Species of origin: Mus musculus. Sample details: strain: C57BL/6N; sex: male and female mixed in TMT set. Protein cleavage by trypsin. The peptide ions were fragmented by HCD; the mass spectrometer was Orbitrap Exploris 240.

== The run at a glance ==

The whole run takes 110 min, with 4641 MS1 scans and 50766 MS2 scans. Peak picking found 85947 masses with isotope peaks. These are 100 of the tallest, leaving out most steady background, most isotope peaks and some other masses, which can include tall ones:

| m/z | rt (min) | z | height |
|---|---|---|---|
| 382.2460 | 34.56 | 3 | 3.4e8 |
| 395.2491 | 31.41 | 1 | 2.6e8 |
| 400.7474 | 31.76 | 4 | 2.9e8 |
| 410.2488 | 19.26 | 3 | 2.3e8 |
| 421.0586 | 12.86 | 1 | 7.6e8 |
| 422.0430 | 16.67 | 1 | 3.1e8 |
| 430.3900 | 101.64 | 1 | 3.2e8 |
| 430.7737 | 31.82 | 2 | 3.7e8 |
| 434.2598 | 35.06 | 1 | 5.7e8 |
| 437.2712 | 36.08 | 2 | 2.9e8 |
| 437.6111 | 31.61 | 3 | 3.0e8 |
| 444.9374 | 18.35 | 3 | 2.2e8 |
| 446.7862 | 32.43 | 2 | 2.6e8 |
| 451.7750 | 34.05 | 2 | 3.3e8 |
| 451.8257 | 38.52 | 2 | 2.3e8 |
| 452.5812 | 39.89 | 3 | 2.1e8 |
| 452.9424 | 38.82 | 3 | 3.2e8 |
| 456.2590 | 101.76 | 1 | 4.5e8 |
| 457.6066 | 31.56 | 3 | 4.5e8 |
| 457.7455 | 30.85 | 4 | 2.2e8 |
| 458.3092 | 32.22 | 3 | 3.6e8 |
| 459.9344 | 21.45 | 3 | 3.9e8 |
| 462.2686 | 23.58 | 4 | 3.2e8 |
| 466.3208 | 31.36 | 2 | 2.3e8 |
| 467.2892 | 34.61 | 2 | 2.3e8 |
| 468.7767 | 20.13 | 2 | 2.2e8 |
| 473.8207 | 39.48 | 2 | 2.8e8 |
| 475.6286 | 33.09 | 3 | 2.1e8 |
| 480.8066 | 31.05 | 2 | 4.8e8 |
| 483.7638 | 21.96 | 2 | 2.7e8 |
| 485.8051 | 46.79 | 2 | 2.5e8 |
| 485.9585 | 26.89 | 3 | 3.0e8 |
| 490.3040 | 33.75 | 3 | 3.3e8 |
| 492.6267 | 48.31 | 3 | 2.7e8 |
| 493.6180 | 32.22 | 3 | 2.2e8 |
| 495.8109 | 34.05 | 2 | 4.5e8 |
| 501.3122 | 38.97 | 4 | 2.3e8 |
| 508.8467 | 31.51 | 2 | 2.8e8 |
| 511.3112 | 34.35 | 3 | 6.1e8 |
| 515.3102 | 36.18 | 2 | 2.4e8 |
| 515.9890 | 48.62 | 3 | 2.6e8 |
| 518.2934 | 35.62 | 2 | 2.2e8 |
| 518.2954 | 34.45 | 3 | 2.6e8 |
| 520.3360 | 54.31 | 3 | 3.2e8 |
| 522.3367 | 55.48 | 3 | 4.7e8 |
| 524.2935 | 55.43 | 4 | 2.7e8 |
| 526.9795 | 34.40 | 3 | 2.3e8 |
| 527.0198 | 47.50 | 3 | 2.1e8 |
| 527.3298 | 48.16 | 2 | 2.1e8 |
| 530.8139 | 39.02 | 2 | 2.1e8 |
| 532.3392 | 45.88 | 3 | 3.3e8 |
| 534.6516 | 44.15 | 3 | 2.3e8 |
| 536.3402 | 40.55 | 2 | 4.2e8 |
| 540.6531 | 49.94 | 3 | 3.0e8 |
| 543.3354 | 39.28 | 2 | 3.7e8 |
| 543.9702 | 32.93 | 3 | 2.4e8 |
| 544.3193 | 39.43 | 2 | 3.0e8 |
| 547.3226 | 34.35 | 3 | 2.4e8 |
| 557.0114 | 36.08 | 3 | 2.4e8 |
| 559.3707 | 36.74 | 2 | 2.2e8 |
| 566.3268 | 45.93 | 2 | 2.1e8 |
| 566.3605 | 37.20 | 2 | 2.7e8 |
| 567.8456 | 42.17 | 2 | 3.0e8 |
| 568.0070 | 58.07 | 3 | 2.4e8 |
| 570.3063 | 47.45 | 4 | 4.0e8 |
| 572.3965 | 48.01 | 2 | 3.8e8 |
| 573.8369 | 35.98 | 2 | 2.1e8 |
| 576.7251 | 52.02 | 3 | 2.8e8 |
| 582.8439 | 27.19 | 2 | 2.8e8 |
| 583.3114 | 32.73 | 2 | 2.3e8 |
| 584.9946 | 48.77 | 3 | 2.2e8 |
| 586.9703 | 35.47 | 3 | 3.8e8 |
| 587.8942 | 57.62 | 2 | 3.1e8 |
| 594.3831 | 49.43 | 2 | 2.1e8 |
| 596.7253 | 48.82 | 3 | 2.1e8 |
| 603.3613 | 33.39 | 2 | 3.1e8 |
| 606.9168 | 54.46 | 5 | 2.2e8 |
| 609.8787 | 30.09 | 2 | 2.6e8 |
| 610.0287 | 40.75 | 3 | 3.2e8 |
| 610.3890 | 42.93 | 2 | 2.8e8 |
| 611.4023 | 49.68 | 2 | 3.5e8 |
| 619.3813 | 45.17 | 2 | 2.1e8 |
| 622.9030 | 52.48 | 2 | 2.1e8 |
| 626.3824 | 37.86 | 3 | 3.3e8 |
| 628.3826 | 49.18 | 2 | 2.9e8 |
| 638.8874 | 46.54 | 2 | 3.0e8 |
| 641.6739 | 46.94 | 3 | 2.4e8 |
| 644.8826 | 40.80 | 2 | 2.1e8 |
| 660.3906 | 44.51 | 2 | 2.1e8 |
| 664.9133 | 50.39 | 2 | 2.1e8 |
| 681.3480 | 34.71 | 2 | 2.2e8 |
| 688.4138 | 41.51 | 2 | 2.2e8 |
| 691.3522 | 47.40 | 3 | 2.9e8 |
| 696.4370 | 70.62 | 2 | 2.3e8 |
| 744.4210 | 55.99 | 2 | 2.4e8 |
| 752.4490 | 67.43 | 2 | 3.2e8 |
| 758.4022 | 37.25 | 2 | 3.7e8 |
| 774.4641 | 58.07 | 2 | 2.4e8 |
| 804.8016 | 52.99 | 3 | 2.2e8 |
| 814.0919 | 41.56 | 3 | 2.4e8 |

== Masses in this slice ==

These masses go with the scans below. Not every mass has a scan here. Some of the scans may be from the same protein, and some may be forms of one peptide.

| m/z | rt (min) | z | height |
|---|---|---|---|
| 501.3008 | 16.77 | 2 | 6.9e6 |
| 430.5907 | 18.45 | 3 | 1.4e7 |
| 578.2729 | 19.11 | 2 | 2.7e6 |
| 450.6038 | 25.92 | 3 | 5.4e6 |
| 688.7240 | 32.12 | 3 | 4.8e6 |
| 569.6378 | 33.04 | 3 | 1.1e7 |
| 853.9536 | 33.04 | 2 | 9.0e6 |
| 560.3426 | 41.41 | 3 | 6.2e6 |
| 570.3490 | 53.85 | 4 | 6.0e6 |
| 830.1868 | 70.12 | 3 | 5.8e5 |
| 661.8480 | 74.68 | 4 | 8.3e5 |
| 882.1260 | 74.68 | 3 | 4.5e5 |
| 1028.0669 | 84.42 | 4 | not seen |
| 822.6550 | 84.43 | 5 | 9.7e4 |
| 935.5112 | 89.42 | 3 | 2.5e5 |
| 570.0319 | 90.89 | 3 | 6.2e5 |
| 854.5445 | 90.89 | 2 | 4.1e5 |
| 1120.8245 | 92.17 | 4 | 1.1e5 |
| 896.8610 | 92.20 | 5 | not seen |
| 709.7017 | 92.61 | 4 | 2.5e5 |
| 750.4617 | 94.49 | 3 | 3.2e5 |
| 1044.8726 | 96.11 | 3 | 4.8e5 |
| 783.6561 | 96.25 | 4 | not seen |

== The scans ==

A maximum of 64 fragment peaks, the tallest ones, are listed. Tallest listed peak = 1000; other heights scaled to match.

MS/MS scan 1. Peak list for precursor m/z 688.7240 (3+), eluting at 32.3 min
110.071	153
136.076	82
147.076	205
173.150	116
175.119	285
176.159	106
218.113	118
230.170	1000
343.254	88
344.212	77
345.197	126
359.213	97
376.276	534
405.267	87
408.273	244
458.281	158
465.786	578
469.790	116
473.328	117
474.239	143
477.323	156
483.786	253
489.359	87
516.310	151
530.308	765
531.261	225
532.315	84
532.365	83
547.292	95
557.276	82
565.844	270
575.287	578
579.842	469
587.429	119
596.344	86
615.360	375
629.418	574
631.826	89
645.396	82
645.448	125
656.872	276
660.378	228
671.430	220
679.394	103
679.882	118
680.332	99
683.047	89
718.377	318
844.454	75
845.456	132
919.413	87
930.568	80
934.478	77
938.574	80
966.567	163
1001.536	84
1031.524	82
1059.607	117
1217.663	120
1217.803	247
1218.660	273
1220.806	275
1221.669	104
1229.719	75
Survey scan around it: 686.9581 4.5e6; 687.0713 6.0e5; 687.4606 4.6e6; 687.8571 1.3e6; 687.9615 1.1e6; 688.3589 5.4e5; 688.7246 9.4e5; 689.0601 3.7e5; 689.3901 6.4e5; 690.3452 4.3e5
Sequence: (tmt)-K(tmt)SYEPQEDPGVK(tmt)
Est. probability: 99%
Source protein: Transaldolase (Taldo1, Q93092)
Fragment matches:
* 136.076 = imm Y
* 230.170 = whole tag
* 376.276 = y1
* 483.786 = b4 2+
* 532.315 = b5 2+
* 532.365 = y3
* 587.429 = b1
* 596.344 = b6 2+
* 629.418 = y4
* 683.047 = prec-NH3 3+
* 718.377 = b8 2+
* 938.574 = a4
* 966.567 = b4

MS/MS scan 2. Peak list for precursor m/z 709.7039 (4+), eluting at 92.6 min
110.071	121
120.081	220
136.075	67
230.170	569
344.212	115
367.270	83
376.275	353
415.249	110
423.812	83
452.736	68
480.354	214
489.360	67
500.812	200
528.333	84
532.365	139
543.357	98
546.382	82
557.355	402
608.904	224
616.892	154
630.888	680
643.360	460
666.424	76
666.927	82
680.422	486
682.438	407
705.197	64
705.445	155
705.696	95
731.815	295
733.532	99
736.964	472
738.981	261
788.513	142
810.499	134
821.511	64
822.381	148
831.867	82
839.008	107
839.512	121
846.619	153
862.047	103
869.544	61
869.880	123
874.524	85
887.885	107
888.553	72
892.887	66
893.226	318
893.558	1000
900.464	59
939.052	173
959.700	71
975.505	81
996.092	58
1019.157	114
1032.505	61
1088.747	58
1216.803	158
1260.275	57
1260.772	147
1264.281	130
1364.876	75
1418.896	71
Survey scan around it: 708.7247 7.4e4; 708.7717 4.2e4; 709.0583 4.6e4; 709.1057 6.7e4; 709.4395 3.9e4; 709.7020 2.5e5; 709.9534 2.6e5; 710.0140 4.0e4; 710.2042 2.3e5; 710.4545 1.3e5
Sequence: (tmt)-NAIDK(tmt)LFVLFGAEILK(tmt)K(tmt)
Est. probability: 99%
Source protein: Transaldolase (Taldo1, Q93092)
Fragment matches:
* 120.081 = imm F
* 230.170 = whole tag
* 344.212 = b1
* 367.270 = y2 2+
* 376.275 = y1
* 415.249 = b2
* 423.812 = y3 2+
* 480.354 = y4 2+
* 500.812 = b5 2+
* 528.333 = b3
* 557.355 = b6 2+
* 608.904 = y7 2+
* 630.888 = b7 2+
* 643.360 = b4
* 680.422 = b8 2+
* 682.438 = y8 2+
* 705.197 = prec-H2O 4+
* 705.445 = prec-NH3 4+
* 705.696 = prec-NH3 4+ isotope
* 731.815 = y13 3+
* 733.532 = y2
* 736.964 = b9 2+
* 738.981 = y9 2+
* 788.513 = y10 2+
* 810.499 = b10 2+
* 839.008 = b11 2+
* 839.512 = b11 2+ isotope
* 846.619 = y3
* 862.047 = y11 2+
* 874.524 = b12 2+
* 939.052 = b13 2+
* 959.700 = y4
* 1088.747 = y5
* 1216.803 = y7
* 1260.772 = b7

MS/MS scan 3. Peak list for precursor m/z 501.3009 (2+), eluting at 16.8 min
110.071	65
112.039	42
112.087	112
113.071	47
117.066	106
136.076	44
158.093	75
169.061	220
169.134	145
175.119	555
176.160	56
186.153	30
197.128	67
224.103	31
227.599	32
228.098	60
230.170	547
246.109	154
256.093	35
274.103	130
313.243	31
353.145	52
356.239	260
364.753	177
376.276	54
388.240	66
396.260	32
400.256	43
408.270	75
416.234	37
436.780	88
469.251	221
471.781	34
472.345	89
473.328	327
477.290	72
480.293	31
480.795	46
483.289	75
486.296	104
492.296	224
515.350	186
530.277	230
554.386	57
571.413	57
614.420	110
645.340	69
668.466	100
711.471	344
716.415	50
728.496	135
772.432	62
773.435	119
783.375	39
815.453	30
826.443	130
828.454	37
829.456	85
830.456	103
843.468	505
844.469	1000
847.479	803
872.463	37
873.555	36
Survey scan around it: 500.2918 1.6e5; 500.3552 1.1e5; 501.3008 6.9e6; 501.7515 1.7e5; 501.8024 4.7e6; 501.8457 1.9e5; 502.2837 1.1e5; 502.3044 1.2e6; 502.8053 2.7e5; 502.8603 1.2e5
Sequence: (ac)-SGSPVK(tmt)R
Est. probability: 95%
Source protein: Transaldolase (Taldo1, Q93092)
Fragment matches:
* 112.087 = imm R-NH3
* 158.093 = y1-NH3
* 169.061 = b2-H2O
* 175.119 = y1
* 230.170 = whole tag
* 246.109 = a3
* 256.093 = b3-H2O
* 274.103 = b3
* 353.145 = b4-H2O
* 356.239 = y4-NH3 2+
* 364.753 = y4 2+
* 408.270 = y5 2+
* 436.780 = y6 2+
* 492.296 = prec-H2O 2+
* 515.350 = y2-NH3
* 554.386 = PVK(tmt) internal
* 614.420 = y3-NH3
* 711.471 = y4-NH3
* 728.496 = y4

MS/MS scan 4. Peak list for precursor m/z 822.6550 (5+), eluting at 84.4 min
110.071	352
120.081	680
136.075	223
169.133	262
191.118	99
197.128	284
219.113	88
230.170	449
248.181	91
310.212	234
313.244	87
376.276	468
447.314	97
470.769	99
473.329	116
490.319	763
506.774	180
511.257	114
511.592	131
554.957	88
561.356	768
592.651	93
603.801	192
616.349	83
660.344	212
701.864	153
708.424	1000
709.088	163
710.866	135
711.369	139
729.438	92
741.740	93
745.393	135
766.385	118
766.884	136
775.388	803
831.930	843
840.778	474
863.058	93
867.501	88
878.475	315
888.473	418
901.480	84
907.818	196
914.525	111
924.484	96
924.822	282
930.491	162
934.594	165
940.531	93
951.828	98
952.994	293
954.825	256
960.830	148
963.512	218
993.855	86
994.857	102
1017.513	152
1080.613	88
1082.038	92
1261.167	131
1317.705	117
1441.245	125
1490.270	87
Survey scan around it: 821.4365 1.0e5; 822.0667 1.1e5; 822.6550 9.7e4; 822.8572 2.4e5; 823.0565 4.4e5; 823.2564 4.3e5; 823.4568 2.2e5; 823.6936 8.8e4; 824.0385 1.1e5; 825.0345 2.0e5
Sequence: (tmt)-RFEETGQELTELLEEEK(tmt)LSC(cam)VPVLIFANK(tmt)
Est. probability: 99%
Source protein: ADP-ribosylation factor-like protein 3 (Arl3, Q9WUL7)
Fragment matches:
* 120.081 = imm F
* 169.133 = VP-CO internal
* 191.118 = FA-CO internal
* 197.128 = VP internal
* 219.113 = FA internal
* 230.170 = whole tag
* 310.212 = PVL internal
* 376.276 = y1
* 490.319 = y2
* 561.356 = y3
* 603.801 = b8 2+
* 616.349 = EEK(tmt) internal
* 660.344 = b9 2+
* 701.864 = b10-H2O 2+
* 708.424 = y4
* 710.866 = b10 2+
* 711.369 = b10 2+ isotope
* 729.438 = EEK(tmt)L internal
* 745.393 = EEEK(tmt) internal
* 766.385 = b11-H2O 2+
* 766.884 = b11-H2O 2+ isotope
* 775.388 = b11 2+
* 831.930 = b12 2+
* 840.778 = b17 3+
* 878.475 = b18 3+
* 888.473 = b13 2+
* 934.594 = y6
* 952.994 = b14 2+
* 960.830 = b20 3+
* 993.855 = b21 3+
* 1017.513 = b15 2+
* 1082.038 = b16 2+
* 1490.270 = b21 2+

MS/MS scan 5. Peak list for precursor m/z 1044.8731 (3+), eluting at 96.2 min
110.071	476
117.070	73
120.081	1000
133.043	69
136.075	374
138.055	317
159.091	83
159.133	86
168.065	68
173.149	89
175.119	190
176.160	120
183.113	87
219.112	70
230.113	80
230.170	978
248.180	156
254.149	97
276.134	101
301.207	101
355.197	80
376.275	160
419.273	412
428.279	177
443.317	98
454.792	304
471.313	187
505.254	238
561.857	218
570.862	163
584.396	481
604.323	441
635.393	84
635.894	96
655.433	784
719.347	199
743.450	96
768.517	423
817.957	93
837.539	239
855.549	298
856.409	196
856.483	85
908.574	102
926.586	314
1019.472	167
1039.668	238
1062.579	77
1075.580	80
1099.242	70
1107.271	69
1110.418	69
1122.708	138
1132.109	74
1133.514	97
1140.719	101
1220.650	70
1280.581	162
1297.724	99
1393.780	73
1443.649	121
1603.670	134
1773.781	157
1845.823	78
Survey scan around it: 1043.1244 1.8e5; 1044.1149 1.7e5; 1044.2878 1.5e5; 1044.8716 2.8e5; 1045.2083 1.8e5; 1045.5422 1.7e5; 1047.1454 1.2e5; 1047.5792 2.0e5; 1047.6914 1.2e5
Sequence: (tmt)-AGLLALSALTFAGLC(cam)YFNYHDVGIC(cam)R with an M+1 precursor
Est. probability: 99%
Source protein: Succinate dehydrogenase [ubiquinone] cytochrome b small subunit, mitochondrial (Sdhd, Q9CXV1)
Fragment matches:
* 110.071 = imm H
* 120.081 = imm F
* 133.043 = imm C(cam)
* 136.075 = imm Y
* 175.119 = y1
* 219.112 = FA internal
* 230.170 = whole tag
* 276.134 = FAG internal
* 301.207 = b1
* 443.317 = a3
* 471.313 = b3
* 505.254 = y4
* 584.396 = b4
* 604.323 = y5
* 655.433 = b5
* 719.347 = y6
* 768.517 = b6
* 837.539 = b7-H2O
* 855.549 = b7
* 856.409 = y7
* 908.574 = b8-H2O
* 926.586 = b8
* 1019.472 = y8
* 1039.668 = b9
* 1122.708 = b10-H2O
* 1133.514 = y9
* 1140.719 = b10
* 1280.581 = y10
* 1443.649 = y11
* 1603.670 = y12
* 1773.781 = y14

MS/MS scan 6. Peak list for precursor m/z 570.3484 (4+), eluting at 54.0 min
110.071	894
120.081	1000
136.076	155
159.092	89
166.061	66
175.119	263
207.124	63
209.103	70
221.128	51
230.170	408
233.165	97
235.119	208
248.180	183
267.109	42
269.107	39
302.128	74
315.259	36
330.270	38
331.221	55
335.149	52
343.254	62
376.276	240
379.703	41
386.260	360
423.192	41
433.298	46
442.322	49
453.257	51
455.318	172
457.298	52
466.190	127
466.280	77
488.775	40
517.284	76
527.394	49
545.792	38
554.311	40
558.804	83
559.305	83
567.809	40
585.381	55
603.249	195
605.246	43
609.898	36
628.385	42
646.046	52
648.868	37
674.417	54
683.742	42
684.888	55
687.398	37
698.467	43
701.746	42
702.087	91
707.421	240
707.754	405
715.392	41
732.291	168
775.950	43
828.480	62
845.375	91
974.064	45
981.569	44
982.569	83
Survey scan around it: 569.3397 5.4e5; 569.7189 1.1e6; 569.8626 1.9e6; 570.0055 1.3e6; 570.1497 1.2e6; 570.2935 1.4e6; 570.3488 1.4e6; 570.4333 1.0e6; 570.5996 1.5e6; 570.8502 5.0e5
Sequence: (tmt)-LIELYK(tmt)EAGVGK(tmt)DR
Est. probability: 90%
Source protein: Transaldolase (Taldo1, Q93092)
Fragment matches:
* 136.076 = imm Y
* 175.119 = y1
* 230.170 = whole tag
* 315.259 = a1
* 343.254 = b1
* 466.280 = y7 2+
* 585.381 = b3
* 609.898 = b6 2+
* 646.046 = y13 3+
* 674.417 = b7 2+
* 687.398 = y4-NH3
* 698.467 = b4
* 702.087 = b13 3+

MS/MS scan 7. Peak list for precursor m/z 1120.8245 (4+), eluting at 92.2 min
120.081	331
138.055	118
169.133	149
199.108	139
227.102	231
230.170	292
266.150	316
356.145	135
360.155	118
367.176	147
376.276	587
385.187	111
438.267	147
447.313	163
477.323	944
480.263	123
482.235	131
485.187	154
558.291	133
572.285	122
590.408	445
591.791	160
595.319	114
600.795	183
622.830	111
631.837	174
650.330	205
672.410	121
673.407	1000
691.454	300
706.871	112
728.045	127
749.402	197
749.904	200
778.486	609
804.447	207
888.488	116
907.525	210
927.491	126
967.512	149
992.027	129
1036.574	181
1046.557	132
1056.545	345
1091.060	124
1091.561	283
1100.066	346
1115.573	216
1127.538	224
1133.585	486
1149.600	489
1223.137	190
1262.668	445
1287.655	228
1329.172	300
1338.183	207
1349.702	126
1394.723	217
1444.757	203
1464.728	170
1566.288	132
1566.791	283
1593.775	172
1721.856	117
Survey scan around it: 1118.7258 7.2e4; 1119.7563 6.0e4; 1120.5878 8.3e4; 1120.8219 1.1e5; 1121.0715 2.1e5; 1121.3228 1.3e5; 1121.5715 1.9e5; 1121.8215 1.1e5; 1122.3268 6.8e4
Sequence: (tmt)-AHFNLDESGVLSLDRVESVFETLVEDSPEEESTLTK(tmt)
Est. probability: 99%
Source protein: Hypoxia up-regulated protein 1 (Hyou1, Q9JKR6)
Fragment matches:
* 120.081 = imm F
* 199.108 = PE-CO internal
* 227.102 = PE internal
* 230.170 = whole tag
* 356.145 = PEE internal
* 376.276 = y1
* 438.267 = b2
* 477.323 = y2
* 485.187 = PEEE internal
* 572.285 = b8 2+
* 590.408 = y3
* 591.791 = b9-H2O 2+
* 600.795 = b9 2+
* 622.830 = y9-H2O 2+
* 631.837 = y9 2+
* 650.330 = b10 2+
* 691.454 = y4
* 706.871 = b11 2+
* 778.486 = y5
* 907.525 = y6
* 927.491 = b6
* 992.027 = b16 2+
* 1036.574 = y7
* 1091.060 = b18-H2O 2+
* 1091.561 = b18-NH3 2+
* 1100.066 = b18 2+
* 1149.600 = b19 2+
* 1223.137 = b20 2+
* 1262.668 = y9
* 1287.655 = b21 2+
* 1329.172 = b22-H2O 2+
* 1338.183 = b22 2+
* 1349.702 = y10
* 1394.723 = b23 2+
* 1464.728 = y11
* 1566.288 = b26 2+
* 1566.791 = b26 2+ isotope
* 1593.775 = y12

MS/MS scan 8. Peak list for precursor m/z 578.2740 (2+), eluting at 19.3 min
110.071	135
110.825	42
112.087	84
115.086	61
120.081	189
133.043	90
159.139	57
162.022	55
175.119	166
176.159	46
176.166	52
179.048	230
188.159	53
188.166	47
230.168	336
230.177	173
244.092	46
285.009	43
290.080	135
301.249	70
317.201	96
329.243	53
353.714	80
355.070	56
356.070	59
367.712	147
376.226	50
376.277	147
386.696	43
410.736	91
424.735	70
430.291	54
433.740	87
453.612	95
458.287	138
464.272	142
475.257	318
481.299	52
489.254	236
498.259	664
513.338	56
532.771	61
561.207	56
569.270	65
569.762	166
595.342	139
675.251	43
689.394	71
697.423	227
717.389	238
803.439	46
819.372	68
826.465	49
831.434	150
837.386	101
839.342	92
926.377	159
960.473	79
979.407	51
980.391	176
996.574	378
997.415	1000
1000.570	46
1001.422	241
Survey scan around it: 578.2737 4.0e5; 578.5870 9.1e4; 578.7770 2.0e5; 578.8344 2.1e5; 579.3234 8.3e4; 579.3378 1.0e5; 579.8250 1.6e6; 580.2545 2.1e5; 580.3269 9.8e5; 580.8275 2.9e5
Sequence: (tmt)-SFNRNEC(cam)
Est. probability: 98%
Source protein: Immunoglobulin kappa constant (Igkc, P01837)
Fragment matches:
* 112.087 = imm R-NH3
* 120.081 = imm F
* 133.043 = imm C(cam)
* 179.048 = y1
* 230.168 = whole tag
* 290.080 = y2-H2O
* 317.201 = b1
* 367.712 = b4 2+
* 424.735 = b5 2+
* 464.272 = b2
* 489.254 = b6 2+
* 561.207 = y4-NH3
* 569.270 = prec-H2O 2+
* 569.762 = prec-NH3 2+
* 675.251 = y5-NH3
* 717.389 = b4-NH3
* 831.434 = b5-NH3
* 839.342 = y6
* 960.473 = b6-NH3

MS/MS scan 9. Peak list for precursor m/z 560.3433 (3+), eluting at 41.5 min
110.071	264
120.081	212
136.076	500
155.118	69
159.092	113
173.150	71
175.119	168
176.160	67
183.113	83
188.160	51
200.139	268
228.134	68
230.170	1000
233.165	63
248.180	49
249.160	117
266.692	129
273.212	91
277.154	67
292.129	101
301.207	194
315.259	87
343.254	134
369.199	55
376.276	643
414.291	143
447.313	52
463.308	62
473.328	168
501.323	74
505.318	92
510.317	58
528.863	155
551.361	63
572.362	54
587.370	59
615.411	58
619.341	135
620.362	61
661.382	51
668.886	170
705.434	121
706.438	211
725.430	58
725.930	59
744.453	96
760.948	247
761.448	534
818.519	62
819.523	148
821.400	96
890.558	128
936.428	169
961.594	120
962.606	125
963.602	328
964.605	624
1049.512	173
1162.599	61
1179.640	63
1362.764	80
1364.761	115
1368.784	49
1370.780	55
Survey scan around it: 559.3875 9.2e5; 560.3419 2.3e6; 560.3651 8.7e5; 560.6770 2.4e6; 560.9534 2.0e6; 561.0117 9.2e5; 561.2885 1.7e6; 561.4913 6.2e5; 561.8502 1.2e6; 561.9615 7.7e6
Sequence: (tmt)-IYNYYK(tmt)K(tmt)
Est. probability: 90%
Source protein: Transaldolase (Taldo1, Q93092)
Fragment matches:
* 136.076 = imm Y
* 230.170 = whole tag
* 315.259 = a1
* 343.254 = b1
* 376.276 = y1
* 620.362 = b3
* 668.886 = y6 2+

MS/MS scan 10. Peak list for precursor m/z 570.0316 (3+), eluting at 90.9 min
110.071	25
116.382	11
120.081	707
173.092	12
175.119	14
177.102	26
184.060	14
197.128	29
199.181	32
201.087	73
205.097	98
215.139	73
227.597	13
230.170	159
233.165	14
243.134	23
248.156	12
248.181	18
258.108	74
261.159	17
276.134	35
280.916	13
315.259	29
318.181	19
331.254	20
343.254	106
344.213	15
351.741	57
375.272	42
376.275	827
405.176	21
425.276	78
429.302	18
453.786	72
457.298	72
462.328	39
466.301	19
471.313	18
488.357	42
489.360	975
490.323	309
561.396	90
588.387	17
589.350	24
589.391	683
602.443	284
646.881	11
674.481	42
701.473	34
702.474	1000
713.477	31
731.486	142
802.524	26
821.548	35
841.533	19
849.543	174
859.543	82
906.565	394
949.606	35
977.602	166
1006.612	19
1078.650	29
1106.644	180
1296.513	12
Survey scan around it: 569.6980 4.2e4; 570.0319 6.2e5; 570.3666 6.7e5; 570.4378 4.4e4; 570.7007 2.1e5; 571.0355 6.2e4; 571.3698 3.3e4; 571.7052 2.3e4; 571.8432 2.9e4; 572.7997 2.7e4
Sequence: (tmt)-LFVLFGAEILK(tmt)
Est. probability: 99%
Source protein: Transaldolase (Taldo1, Q93092)
Fragment matches:
* 120.081 = imm F
* 173.092 = AE-CO internal
* 177.102 = FG-CO internal
* 201.087 = AE internal
* 205.097 = FG internal
* 215.139 = EI-CO internal
* 230.170 = whole tag
* 233.165 = LF-CO internal
* 243.134 = EI internal
* 258.108 = GAE internal
* 261.159 = LF internal
* 276.134 = FGA internal
* 315.259 = a1
* 318.181 = LFG internal
* 343.254 = b1
* 376.275 = y1
* 405.176 = FGAE internal
* 462.328 = a2
* 489.360 = y2
* 490.323 = b2
* 561.396 = a3
* 589.391 = b3
* 602.443 = y3
* 674.481 = a4
* 702.474 = b4
* 713.477 = y4-H2O
* 731.486 = y4
* 802.524 = y5
* 821.548 = a5
* 841.533 = y6-H2O
* 849.543 = b5
* 859.543 = y6
* 906.565 = b6
* 949.606 = a7
* 977.602 = b7
* 1006.612 = y7
* 1078.650 = a8
* 1106.644 = b8

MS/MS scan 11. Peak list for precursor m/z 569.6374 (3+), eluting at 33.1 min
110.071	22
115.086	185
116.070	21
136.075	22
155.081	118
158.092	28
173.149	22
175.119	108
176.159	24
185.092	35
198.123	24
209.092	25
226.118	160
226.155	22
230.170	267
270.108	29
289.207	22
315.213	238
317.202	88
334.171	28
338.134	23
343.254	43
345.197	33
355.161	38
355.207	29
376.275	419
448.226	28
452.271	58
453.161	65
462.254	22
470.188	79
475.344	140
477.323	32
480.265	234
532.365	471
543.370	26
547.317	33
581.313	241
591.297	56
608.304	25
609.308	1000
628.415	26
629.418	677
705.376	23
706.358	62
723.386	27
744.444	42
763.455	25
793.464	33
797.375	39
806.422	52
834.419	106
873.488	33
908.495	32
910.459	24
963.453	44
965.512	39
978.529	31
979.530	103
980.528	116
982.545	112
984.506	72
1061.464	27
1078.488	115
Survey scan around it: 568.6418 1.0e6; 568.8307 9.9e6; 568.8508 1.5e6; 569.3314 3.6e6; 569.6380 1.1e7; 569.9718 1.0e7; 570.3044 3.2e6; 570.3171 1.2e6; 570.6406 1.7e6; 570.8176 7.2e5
Against scan 1, this peptide measures about 357.26 Da lighter. Shared peaks include scan 1's y1, y3 and y4. Shifted by that mass: that scan's b4 to 609.308 (b3 here).
Sequence: (tmt)-SYEPQEDPGVK(tmt)
Est. probability: 99%
Source protein: Transaldolase (Taldo1, Q93092)
Fragment matches:
* 136.075 = imm Y
* 155.081 = PG internal
* 198.123 = PQ-CO internal
* 226.118 = PQ internal
* 230.170 = whole tag
* 270.108 = DPG internal
* 289.207 = a1
* 315.213 = y4 2+
* 317.202 = b1
* 355.161 = EPQ internal
* 376.275 = y1
* 452.271 = a2
* 462.254 = b2-H2O
* 470.188 = PQED internal
* 475.344 = y2
* 480.265 = b2
* 532.365 = y3
* 581.313 = a3
* 591.297 = b3-H2O
* 609.308 = b3
* 629.418 = y4
* 706.358 = b4
* 744.444 = y5
* 806.422 = a5
* 834.419 = b5
* 873.488 = y6
* 963.453 = b6
* 1061.464 = b7-NH3
* 1078.488 = b7

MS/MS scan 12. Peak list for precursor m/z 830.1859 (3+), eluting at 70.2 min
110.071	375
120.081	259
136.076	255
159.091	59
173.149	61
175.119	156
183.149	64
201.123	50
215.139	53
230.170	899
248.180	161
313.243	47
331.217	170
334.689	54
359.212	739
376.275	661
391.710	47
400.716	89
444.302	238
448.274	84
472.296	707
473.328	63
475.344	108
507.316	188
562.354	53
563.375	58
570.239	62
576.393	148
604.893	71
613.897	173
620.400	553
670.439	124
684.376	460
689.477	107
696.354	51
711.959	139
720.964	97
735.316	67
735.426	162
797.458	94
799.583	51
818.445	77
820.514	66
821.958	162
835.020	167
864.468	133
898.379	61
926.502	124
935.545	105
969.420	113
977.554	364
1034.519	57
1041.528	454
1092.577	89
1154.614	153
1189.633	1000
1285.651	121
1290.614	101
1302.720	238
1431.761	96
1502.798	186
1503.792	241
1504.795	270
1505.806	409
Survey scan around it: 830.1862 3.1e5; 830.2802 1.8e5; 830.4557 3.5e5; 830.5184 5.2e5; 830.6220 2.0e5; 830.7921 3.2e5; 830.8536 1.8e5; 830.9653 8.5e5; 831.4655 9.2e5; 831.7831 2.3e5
Sequence: (tmt)-VK(tmt)IPAGTTLTLDMLTVK(tmt)
Est. probability: 99%
Source protein: N-acetylneuraminate-9-phosphate synthase (Nans, Q99J77)
Fragment matches:
* 230.170 = whole tag
* 376.275 = y1
* 475.344 = y2
* 563.375 = b7 2+
* 576.393 = y3
* 604.893 = b8-H2O 2+
* 613.897 = b8 2+
* 670.439 = b9 2+
* 689.477 = y4
* 711.959 = b10-H2O 2+
* 720.964 = b10 2+
* 799.583 = b3
* 820.514 = y5
* 835.020 = b12 2+
* 935.545 = y6
Likely interfering peptide: (tmt)-ELPDLEDLMK(tmt), charge 2, m/z 830.97; its peaks: b2 472.296, y2 507.316, y3 620.400, b4 684.376, y4 735.426, b5 797.458, y5 864.468, b6 926.502, y6 977.554, b7 1041.528, y7 1092.577, b8 1154.614, y8 1189.633, b9 1285.651, y9 1302.720

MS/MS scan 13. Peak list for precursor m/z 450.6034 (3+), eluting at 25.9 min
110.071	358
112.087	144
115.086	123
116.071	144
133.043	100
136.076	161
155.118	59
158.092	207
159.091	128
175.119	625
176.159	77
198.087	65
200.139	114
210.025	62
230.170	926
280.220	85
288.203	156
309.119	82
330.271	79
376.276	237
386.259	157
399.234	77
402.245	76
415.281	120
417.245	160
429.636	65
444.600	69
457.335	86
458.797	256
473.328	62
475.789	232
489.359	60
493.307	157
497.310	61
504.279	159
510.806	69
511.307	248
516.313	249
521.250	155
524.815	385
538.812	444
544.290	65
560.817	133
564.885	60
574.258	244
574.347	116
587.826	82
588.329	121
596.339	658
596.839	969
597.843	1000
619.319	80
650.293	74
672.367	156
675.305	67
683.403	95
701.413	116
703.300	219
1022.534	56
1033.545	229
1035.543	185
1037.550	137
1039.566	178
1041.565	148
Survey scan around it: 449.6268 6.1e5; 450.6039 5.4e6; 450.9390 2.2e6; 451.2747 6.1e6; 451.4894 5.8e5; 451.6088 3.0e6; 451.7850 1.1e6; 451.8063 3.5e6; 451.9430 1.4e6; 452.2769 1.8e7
Sequence: (tmt)-LK(tmt)ESC(cam)VR
Est. probability: 99%
Source protein: Sorting nexin-12 (Snx12, O70493)
Fragment matches:
* 112.087 = imm R-NH3
* 133.043 = imm C(cam)
* 158.092 = y1-NH3
* 175.119 = y1
* 230.170 = whole tag
* 415.281 = b3 2+
* 444.600 = prec-H2O 3+
* 458.797 = b4 2+
* 504.279 = y6 2+
* 521.250 = y4
* 538.812 = b5 2+
* 650.293 = y5

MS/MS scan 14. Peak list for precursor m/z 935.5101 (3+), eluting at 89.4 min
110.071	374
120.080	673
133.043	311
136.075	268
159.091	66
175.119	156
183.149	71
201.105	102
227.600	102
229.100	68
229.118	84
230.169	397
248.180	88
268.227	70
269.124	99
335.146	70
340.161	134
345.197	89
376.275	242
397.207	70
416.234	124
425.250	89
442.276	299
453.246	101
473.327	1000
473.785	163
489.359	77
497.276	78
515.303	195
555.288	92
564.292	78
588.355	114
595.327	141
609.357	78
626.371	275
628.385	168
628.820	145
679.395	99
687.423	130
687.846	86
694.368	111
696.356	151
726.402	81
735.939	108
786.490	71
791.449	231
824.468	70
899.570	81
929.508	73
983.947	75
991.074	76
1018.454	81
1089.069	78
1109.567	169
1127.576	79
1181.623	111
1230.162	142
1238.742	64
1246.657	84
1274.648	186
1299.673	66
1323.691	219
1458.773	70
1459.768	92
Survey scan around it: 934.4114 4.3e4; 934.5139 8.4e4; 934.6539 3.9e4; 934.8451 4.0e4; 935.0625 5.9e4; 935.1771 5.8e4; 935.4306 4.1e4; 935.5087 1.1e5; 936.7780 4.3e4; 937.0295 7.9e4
Sequence: (tmt)-DAVIYPILVEFTREVEEEPGLR with an M+1 precursor
Est. probability: 90%
Source protein: Hypoxia up-regulated protein 1 (Hyou1, Q9JKR6)
Fragment matches:
* 120.080 = imm F
* 136.075 = imm Y
* 175.119 = y1
* 230.169 = whole tag
* 345.197 = b1
* 397.207 = EPGL internal
* 416.234 = b2
* 425.250 = y4-NH3
* 442.276 = y4
* 515.303 = b3
* 628.385 = b4
* 791.449 = b5
* 1181.623 = b18 2+

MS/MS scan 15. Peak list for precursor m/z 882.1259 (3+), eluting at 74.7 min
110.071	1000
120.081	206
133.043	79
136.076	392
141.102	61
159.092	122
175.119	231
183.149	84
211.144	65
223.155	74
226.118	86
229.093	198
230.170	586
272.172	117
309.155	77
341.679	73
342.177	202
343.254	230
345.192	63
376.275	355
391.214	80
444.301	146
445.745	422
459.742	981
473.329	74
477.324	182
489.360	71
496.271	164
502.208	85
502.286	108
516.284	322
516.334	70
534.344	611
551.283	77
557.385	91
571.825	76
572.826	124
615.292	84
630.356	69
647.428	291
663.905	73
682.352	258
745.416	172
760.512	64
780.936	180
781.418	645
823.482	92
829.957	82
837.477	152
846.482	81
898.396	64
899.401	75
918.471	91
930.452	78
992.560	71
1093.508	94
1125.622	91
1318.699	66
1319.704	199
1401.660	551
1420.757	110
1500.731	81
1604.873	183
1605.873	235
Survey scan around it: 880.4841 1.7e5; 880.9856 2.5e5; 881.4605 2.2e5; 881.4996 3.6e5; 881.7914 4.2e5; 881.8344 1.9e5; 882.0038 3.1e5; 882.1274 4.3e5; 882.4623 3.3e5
Sequence: (tmt)-EHWVHILVPAGFVFGC(cam)YLDR
Est. probability: 90%
Source protein: NADH dehydrogenase [ubiquinone] 1 beta subcomplex subunit 1 (Ndufb1, P0DN34)
Fragment matches:
* 110.071 = imm H
* 120.081 = imm F
* 133.043 = imm C(cam)
* 136.076 = imm Y
* 159.092 = imm W
* 175.119 = y1
* 226.118 = PAG internal
* 230.170 = whole tag
* 341.679 = b3 2+
* 391.214 = b4 2+
* 459.742 = b5 2+
* 496.271 = b2
* 516.284 = b6 2+
* 572.826 = b7 2+
* 682.352 = b3
* 781.418 = b4
* 918.471 = b5
* 1401.660 = y12
* 1500.731 = y13

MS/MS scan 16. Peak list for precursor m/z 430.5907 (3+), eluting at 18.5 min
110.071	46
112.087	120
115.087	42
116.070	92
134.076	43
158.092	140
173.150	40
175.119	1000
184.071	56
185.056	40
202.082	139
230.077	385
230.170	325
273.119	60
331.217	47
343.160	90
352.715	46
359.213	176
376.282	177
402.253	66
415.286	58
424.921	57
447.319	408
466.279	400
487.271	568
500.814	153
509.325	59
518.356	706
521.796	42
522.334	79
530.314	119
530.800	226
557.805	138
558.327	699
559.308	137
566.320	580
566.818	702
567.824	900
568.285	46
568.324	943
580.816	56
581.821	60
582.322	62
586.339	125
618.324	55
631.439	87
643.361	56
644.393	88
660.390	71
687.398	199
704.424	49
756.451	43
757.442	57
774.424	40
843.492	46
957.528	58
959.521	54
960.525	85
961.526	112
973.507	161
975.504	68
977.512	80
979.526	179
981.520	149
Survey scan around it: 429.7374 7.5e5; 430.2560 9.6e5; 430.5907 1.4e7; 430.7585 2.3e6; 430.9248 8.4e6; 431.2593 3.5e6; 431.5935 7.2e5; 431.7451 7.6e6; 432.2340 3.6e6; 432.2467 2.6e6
Sequence: (tmt)-EAGVGK(tmt)DR
Est. probability: 99%
Source protein: Transaldolase (Taldo1, Q93092)
Fragment matches:
* 112.087 = imm R-NH3
* 158.092 = y1-NH3
* 175.119 = y1
* 230.170 = whole tag
* 273.119 = y2-NH3
* 331.217 = a1
* 352.715 = y4 2+
* 359.213 = b1
* 402.253 = y5 2+
* 466.279 = y7 2+
* 487.271 = b3
* 500.814 = b6 2+
* 530.314 = GK(tmt)D internal
* 558.327 = b7 2+
* 568.324 = b4-H2O
* 586.339 = b4
* 643.361 = b5
* 687.398 = y4-NH3
* 704.424 = y4
* 843.492 = y6-NH3

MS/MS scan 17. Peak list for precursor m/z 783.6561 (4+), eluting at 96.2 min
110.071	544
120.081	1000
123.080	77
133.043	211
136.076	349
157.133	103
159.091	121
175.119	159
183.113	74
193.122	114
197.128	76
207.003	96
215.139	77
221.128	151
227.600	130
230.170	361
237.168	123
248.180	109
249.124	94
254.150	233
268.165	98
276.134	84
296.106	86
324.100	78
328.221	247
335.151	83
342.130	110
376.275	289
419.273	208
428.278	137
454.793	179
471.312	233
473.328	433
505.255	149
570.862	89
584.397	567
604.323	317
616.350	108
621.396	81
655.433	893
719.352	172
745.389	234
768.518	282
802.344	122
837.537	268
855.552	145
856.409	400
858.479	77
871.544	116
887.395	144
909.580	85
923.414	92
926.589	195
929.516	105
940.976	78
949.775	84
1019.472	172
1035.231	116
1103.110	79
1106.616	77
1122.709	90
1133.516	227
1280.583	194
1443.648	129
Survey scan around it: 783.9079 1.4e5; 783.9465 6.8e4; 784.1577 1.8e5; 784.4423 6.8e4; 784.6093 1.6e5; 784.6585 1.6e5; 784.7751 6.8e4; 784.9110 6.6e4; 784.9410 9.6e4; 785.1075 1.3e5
Sequence: (tmt)-AGLLALSALTFAGLC(cam)YFNYHDVGIC(cam)R
Est. probability: 99%
Source protein: Succinate dehydrogenase [ubiquinone] cytochrome b small subunit, mitochondrial (Sdhd, Q9CXV1)
Fragment matches:
* 110.071 = imm H
* 120.081 = imm F
* 133.043 = imm C(cam)
* 136.076 = imm Y
* 175.119 = y1
* 197.128 = LT-H2O internal
* 215.139 = LT internal
* 221.128 = TF-CO internal
* 230.170 = whole tag
* 249.124 = TF internal
* 276.134 = FAG internal
* 296.106 = C(cam)Y-CO internal
* 324.100 = C(cam)Y internal
* 335.151 = y2
* 471.312 = b3
* 505.255 = y4
* 584.397 = b4
* 604.323 = y5
* 655.433 = b5
* 719.352 = y6
* 768.518 = b6
* 802.344 = y12 2+
* 837.537 = b7-H2O
* 855.552 = b7
* 856.409 = y7
* 887.395 = y14 2+
* 926.589 = b8
* 1019.472 = y8
* 1122.709 = b10-H2O
* 1133.516 = y9
* 1280.583 = y10
* 1443.648 = y11
Likely interfering peptide: (tmt)-SLADELALVDVLEDK(tmt)LK(tmt)GEMMDLQHGSLFLQTPK(tmt), charge 6, m/z 784.27; its peaks: y1 376.275, y2 473.328, b4 616.350, b5 745.389, b6 858.479, b7 929.516

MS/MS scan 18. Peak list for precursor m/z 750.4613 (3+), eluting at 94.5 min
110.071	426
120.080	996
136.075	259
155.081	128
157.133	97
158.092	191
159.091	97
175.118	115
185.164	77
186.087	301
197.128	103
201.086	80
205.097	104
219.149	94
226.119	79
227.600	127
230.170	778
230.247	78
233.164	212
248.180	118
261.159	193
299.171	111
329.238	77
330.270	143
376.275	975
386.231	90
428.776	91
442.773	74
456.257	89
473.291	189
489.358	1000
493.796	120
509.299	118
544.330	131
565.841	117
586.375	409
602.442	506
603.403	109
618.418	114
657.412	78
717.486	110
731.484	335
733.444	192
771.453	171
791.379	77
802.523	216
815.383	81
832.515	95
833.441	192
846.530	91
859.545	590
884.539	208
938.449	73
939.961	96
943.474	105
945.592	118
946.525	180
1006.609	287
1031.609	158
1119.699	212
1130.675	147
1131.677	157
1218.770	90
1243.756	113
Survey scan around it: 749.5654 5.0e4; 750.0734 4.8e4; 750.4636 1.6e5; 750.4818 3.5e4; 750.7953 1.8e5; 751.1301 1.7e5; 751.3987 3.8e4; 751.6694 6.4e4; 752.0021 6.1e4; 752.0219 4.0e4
Against scan 10, this peptide measures about 541.29 Da heavier. Shared peaks include scan 10's y1, y2, y3, y4, y5, y6 and y7. Shifted by that mass: that scan's b1 to 884.539 (b6 here), b2 to 1031.609 (b7 here), b3 to 1130.675 (b8 here), b4 to 1243.756 (b9 here).
Sequence: NAIDK(tmt)LFVLFGAEILK(tmt)
Est. probability: 99%
Source protein: Transaldolase (Taldo1, Q93092)
Fragment matches:
* 120.080 = imm F
* 158.092 = a2
* 186.087 = b2
* 201.086 = AE internal
* 205.097 = FG internal
* 230.170 = whole tag
* 233.164 = LF-CO internal
* 261.159 = LF internal
* 299.171 = b3
* 376.275 = y1
* 386.231 = b5 2+
* 442.773 = b6 2+
* 473.291 = DK(tmt) internal
* 489.358 = y2
* 565.841 = b8 2+
* 586.375 = IDK(tmt) internal
* 602.442 = y3
* 618.418 = K(tmt)LF internal
* 657.412 = AIDK(tmt) internal
* 717.486 = K(tmt)LFV internal
* 731.484 = y4
* 733.444 = DK(tmt)LF internal
* 771.453 = b5
* 802.523 = y5
* 859.545 = y6
* 884.539 = b6
* 1006.609 = y7
* 1031.609 = b7
* 1119.699 = y8
* 1130.675 = b8
* 1131.677 = b8 isotope
* 1218.770 = y9
* 1243.756 = b9

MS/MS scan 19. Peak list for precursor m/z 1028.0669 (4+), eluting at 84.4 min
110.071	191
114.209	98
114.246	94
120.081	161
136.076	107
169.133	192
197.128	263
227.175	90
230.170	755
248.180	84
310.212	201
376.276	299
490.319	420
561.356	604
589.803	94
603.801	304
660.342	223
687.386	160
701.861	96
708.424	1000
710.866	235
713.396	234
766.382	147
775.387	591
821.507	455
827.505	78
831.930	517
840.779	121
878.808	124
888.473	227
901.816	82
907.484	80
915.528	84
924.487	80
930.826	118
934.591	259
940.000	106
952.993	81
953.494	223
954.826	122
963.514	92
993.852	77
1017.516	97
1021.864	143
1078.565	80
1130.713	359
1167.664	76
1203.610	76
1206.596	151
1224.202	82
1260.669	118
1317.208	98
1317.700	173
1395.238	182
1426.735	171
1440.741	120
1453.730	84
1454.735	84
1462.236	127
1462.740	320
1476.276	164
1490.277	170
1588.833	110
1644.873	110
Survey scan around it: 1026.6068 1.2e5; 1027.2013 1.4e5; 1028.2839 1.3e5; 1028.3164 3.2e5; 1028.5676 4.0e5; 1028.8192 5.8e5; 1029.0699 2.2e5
Same neutral mass as scan 4, in a different charge state and at about the same time. Shared peaks include that scan's b17 3+, b21 2+, b21 3+, y1, y2, y3, y4 and y6.
Sequence: (tmt)-RFEETGQELTELLEEEK(tmt)LSC(cam)VPVLIFANK(tmt)
Est. probability: 99%
Source protein: ADP-ribosylation factor-like protein 3 (Arl3, Q9WUL7)
Fragment matches:
* 120.081 = imm F
* 169.133 = VP-CO internal
* 197.128 = VP internal
* 227.175 = LL internal
* 230.170 = whole tag
* 310.212 = PVL internal
* 376.276 = y1
* 490.319 = y2
* 561.356 = y3
* 603.801 = b8 2+
* 660.342 = b9 2+
* 701.861 = b10-H2O 2+
* 708.424 = y4
* 710.866 = b10 2+
* 766.382 = b11-H2O 2+
* 775.387 = b11 2+
* 821.507 = y5
* 831.930 = b12 2+
* 840.779 = b17 3+
* 888.473 = b13 2+
* 907.484 = b19 3+
* 934.591 = y6
* 952.993 = b14 2+
* 993.852 = b21 3+
* 1017.516 = b15 2+
* 1130.713 = y8
* 1167.664 = y16 2+
* 1206.596 = b8
* 1224.202 = y17 2+
* 1260.669 = b17 2+
* 1317.208 = b18 2+
* 1317.700 = b18 2+ isotope
* 1440.741 = b20 2+
* 1490.277 = b21 2+
* 1644.873 = b24 2+

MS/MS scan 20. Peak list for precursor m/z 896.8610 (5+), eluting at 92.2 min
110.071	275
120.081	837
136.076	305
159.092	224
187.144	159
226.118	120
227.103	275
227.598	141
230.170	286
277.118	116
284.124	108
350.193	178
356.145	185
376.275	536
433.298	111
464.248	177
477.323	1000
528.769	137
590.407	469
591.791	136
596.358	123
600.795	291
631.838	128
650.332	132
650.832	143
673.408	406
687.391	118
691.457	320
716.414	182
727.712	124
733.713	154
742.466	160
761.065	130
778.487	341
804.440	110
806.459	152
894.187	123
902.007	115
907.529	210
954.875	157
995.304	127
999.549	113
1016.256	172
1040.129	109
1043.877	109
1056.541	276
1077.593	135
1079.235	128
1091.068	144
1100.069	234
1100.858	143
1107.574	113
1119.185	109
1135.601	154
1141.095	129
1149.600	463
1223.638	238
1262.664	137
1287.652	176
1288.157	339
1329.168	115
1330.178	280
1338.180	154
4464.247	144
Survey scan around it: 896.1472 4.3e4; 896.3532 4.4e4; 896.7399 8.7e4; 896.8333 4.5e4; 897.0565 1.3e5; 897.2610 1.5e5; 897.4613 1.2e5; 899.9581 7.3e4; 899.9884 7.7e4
The same neutral mass as scan 7, in a different charge state and at about the same time. Recurring here: scan 7's y1, y2, y3, y4, y5, y6, y9 and y9 2+.
Sequence: (tmt)-AHFNLDESGVLSLDRVESVFETLVEDSPEEESTLTK(tmt)
Est. probability: 90%
Source protein: Hypoxia up-regulated protein 1 (Hyou1, Q9JKR6)
Fragment matches:
* 110.071 = imm H
* 120.081 = imm F
* 227.103 = PE internal
* 230.170 = whole tag
* 277.118 = FE internal
* 350.193 = b4 2+
* 356.145 = PEE internal
* 376.275 = y1
* 464.248 = b6 2+
* 477.323 = y2
* 528.769 = b7 2+
* 590.407 = y3
* 591.791 = b9-H2O 2+
* 600.795 = b9 2+
* 631.838 = y9 2+
* 650.332 = b10 2+
* 650.832 = b10 2+ isotope
* 691.457 = y4
* 733.713 = b18 3+
* 778.487 = y5
* 907.529 = y6
* 1056.541 = b7
* 1091.068 = b18-H2O 2+
* 1100.069 = b18 2+
* 1141.095 = b19-NH3 2+
* 1149.600 = b19 2+
* 1262.664 = y9
* 1287.652 = b21 2+
* 1288.157 = b21 2+ isotope
* 1329.168 = b22-H2O 2+
* 1338.180 = b22 2+

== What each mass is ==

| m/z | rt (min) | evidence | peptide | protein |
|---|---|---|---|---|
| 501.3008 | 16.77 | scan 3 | (ac)-SGSPVK(tmt)R | Taldo1 |
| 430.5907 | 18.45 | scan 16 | (tmt)-EAGVGK(tmt)DR | Taldo1 |
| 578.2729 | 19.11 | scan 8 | (tmt)-SFNRNEC(cam) | Igkc |
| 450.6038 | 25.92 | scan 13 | (tmt)-LK(tmt)ESC(cam)VR | Snx12 |
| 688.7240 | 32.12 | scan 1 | (tmt)-K(tmt)SYEPQEDPGVK(tmt) | Taldo1 |
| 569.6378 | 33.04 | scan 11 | (tmt)-SYEPQEDPGVK(tmt) | Taldo1 |
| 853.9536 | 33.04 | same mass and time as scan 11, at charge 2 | (tmt)-SYEPQEDPGVK(tmt) | Taldo1 |
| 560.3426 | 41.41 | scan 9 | (tmt)-IYNYYK(tmt)K(tmt) | Taldo1 |
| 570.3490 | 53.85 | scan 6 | (tmt)-LIELYK(tmt)EAGVGK(tmt)DR | Taldo1 |
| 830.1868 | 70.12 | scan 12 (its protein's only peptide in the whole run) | (tmt)-VK(tmt)IPAGTTLTLDMLTVK(tmt) | Nans (rests on one peptide) |
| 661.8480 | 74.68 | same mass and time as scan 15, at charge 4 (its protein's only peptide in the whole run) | (tmt)-EHWVHILVPAGFVFGC(cam)YLDR | Ndufb1 (rests on one peptide) |
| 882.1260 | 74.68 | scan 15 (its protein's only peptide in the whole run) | (tmt)-EHWVHILVPAGFVFGC(cam)YLDR | Ndufb1 (rests on one peptide) |
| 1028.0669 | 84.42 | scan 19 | (tmt)-RFEETGQELTELLEEEK(tmt)LSC(cam)VPVLIFANK(tmt) | Arl3 |
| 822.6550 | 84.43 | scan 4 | (tmt)-RFEETGQELTELLEEEK(tmt)LSC(cam)VPVLIFANK(tmt) | Arl3 |
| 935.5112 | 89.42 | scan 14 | (tmt)-DAVIYPILVEFTREVEEEPGLR with an M+1 precursor | Hyou1 |
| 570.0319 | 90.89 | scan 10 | (tmt)-LFVLFGAEILK(tmt) | Taldo1 |
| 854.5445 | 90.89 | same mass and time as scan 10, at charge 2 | (tmt)-LFVLFGAEILK(tmt) | Taldo1 |
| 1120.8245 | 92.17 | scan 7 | (tmt)-AHFNLDESGVLSLDRVESVFETLVEDSPEEESTLTK(tmt) | Hyou1 |
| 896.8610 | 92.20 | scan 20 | (tmt)-AHFNLDESGVLSLDRVESVFETLVEDSPEEESTLTK(tmt) | Hyou1 |
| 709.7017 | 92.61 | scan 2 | (tmt)-NAIDK(tmt)LFVLFGAEILK(tmt)K(tmt) | Taldo1 |
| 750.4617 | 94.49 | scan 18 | NAIDK(tmt)LFVLFGAEILK(tmt) | Taldo1 |
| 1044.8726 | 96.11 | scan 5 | (tmt)-AGLLALSALTFAGLC(cam)YFNYHDVGIC(cam)R with an M+1 precursor | Sdhd |
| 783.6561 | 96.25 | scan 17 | (tmt)-AGLLALSALTFAGLC(cam)YFNYHDVGIC(cam)R | Sdhd |

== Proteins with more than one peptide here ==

- Scans 1, 2, 3, 6, 9, 10, 11, 16 and 18: 9 peptides of Transaldolase (Taldo1, Q93092). These scans cover residues 2-8, 82-98, 125-138, 204-215 and 220-226 of its 337 residues.
- Scans 7, 14 and 20: 2 peptides of Hypoxia up-regulated protein 1 (Hyou1, Q9JKR6). These scans cover residues 439-460 and 541-576 of its 999 residues.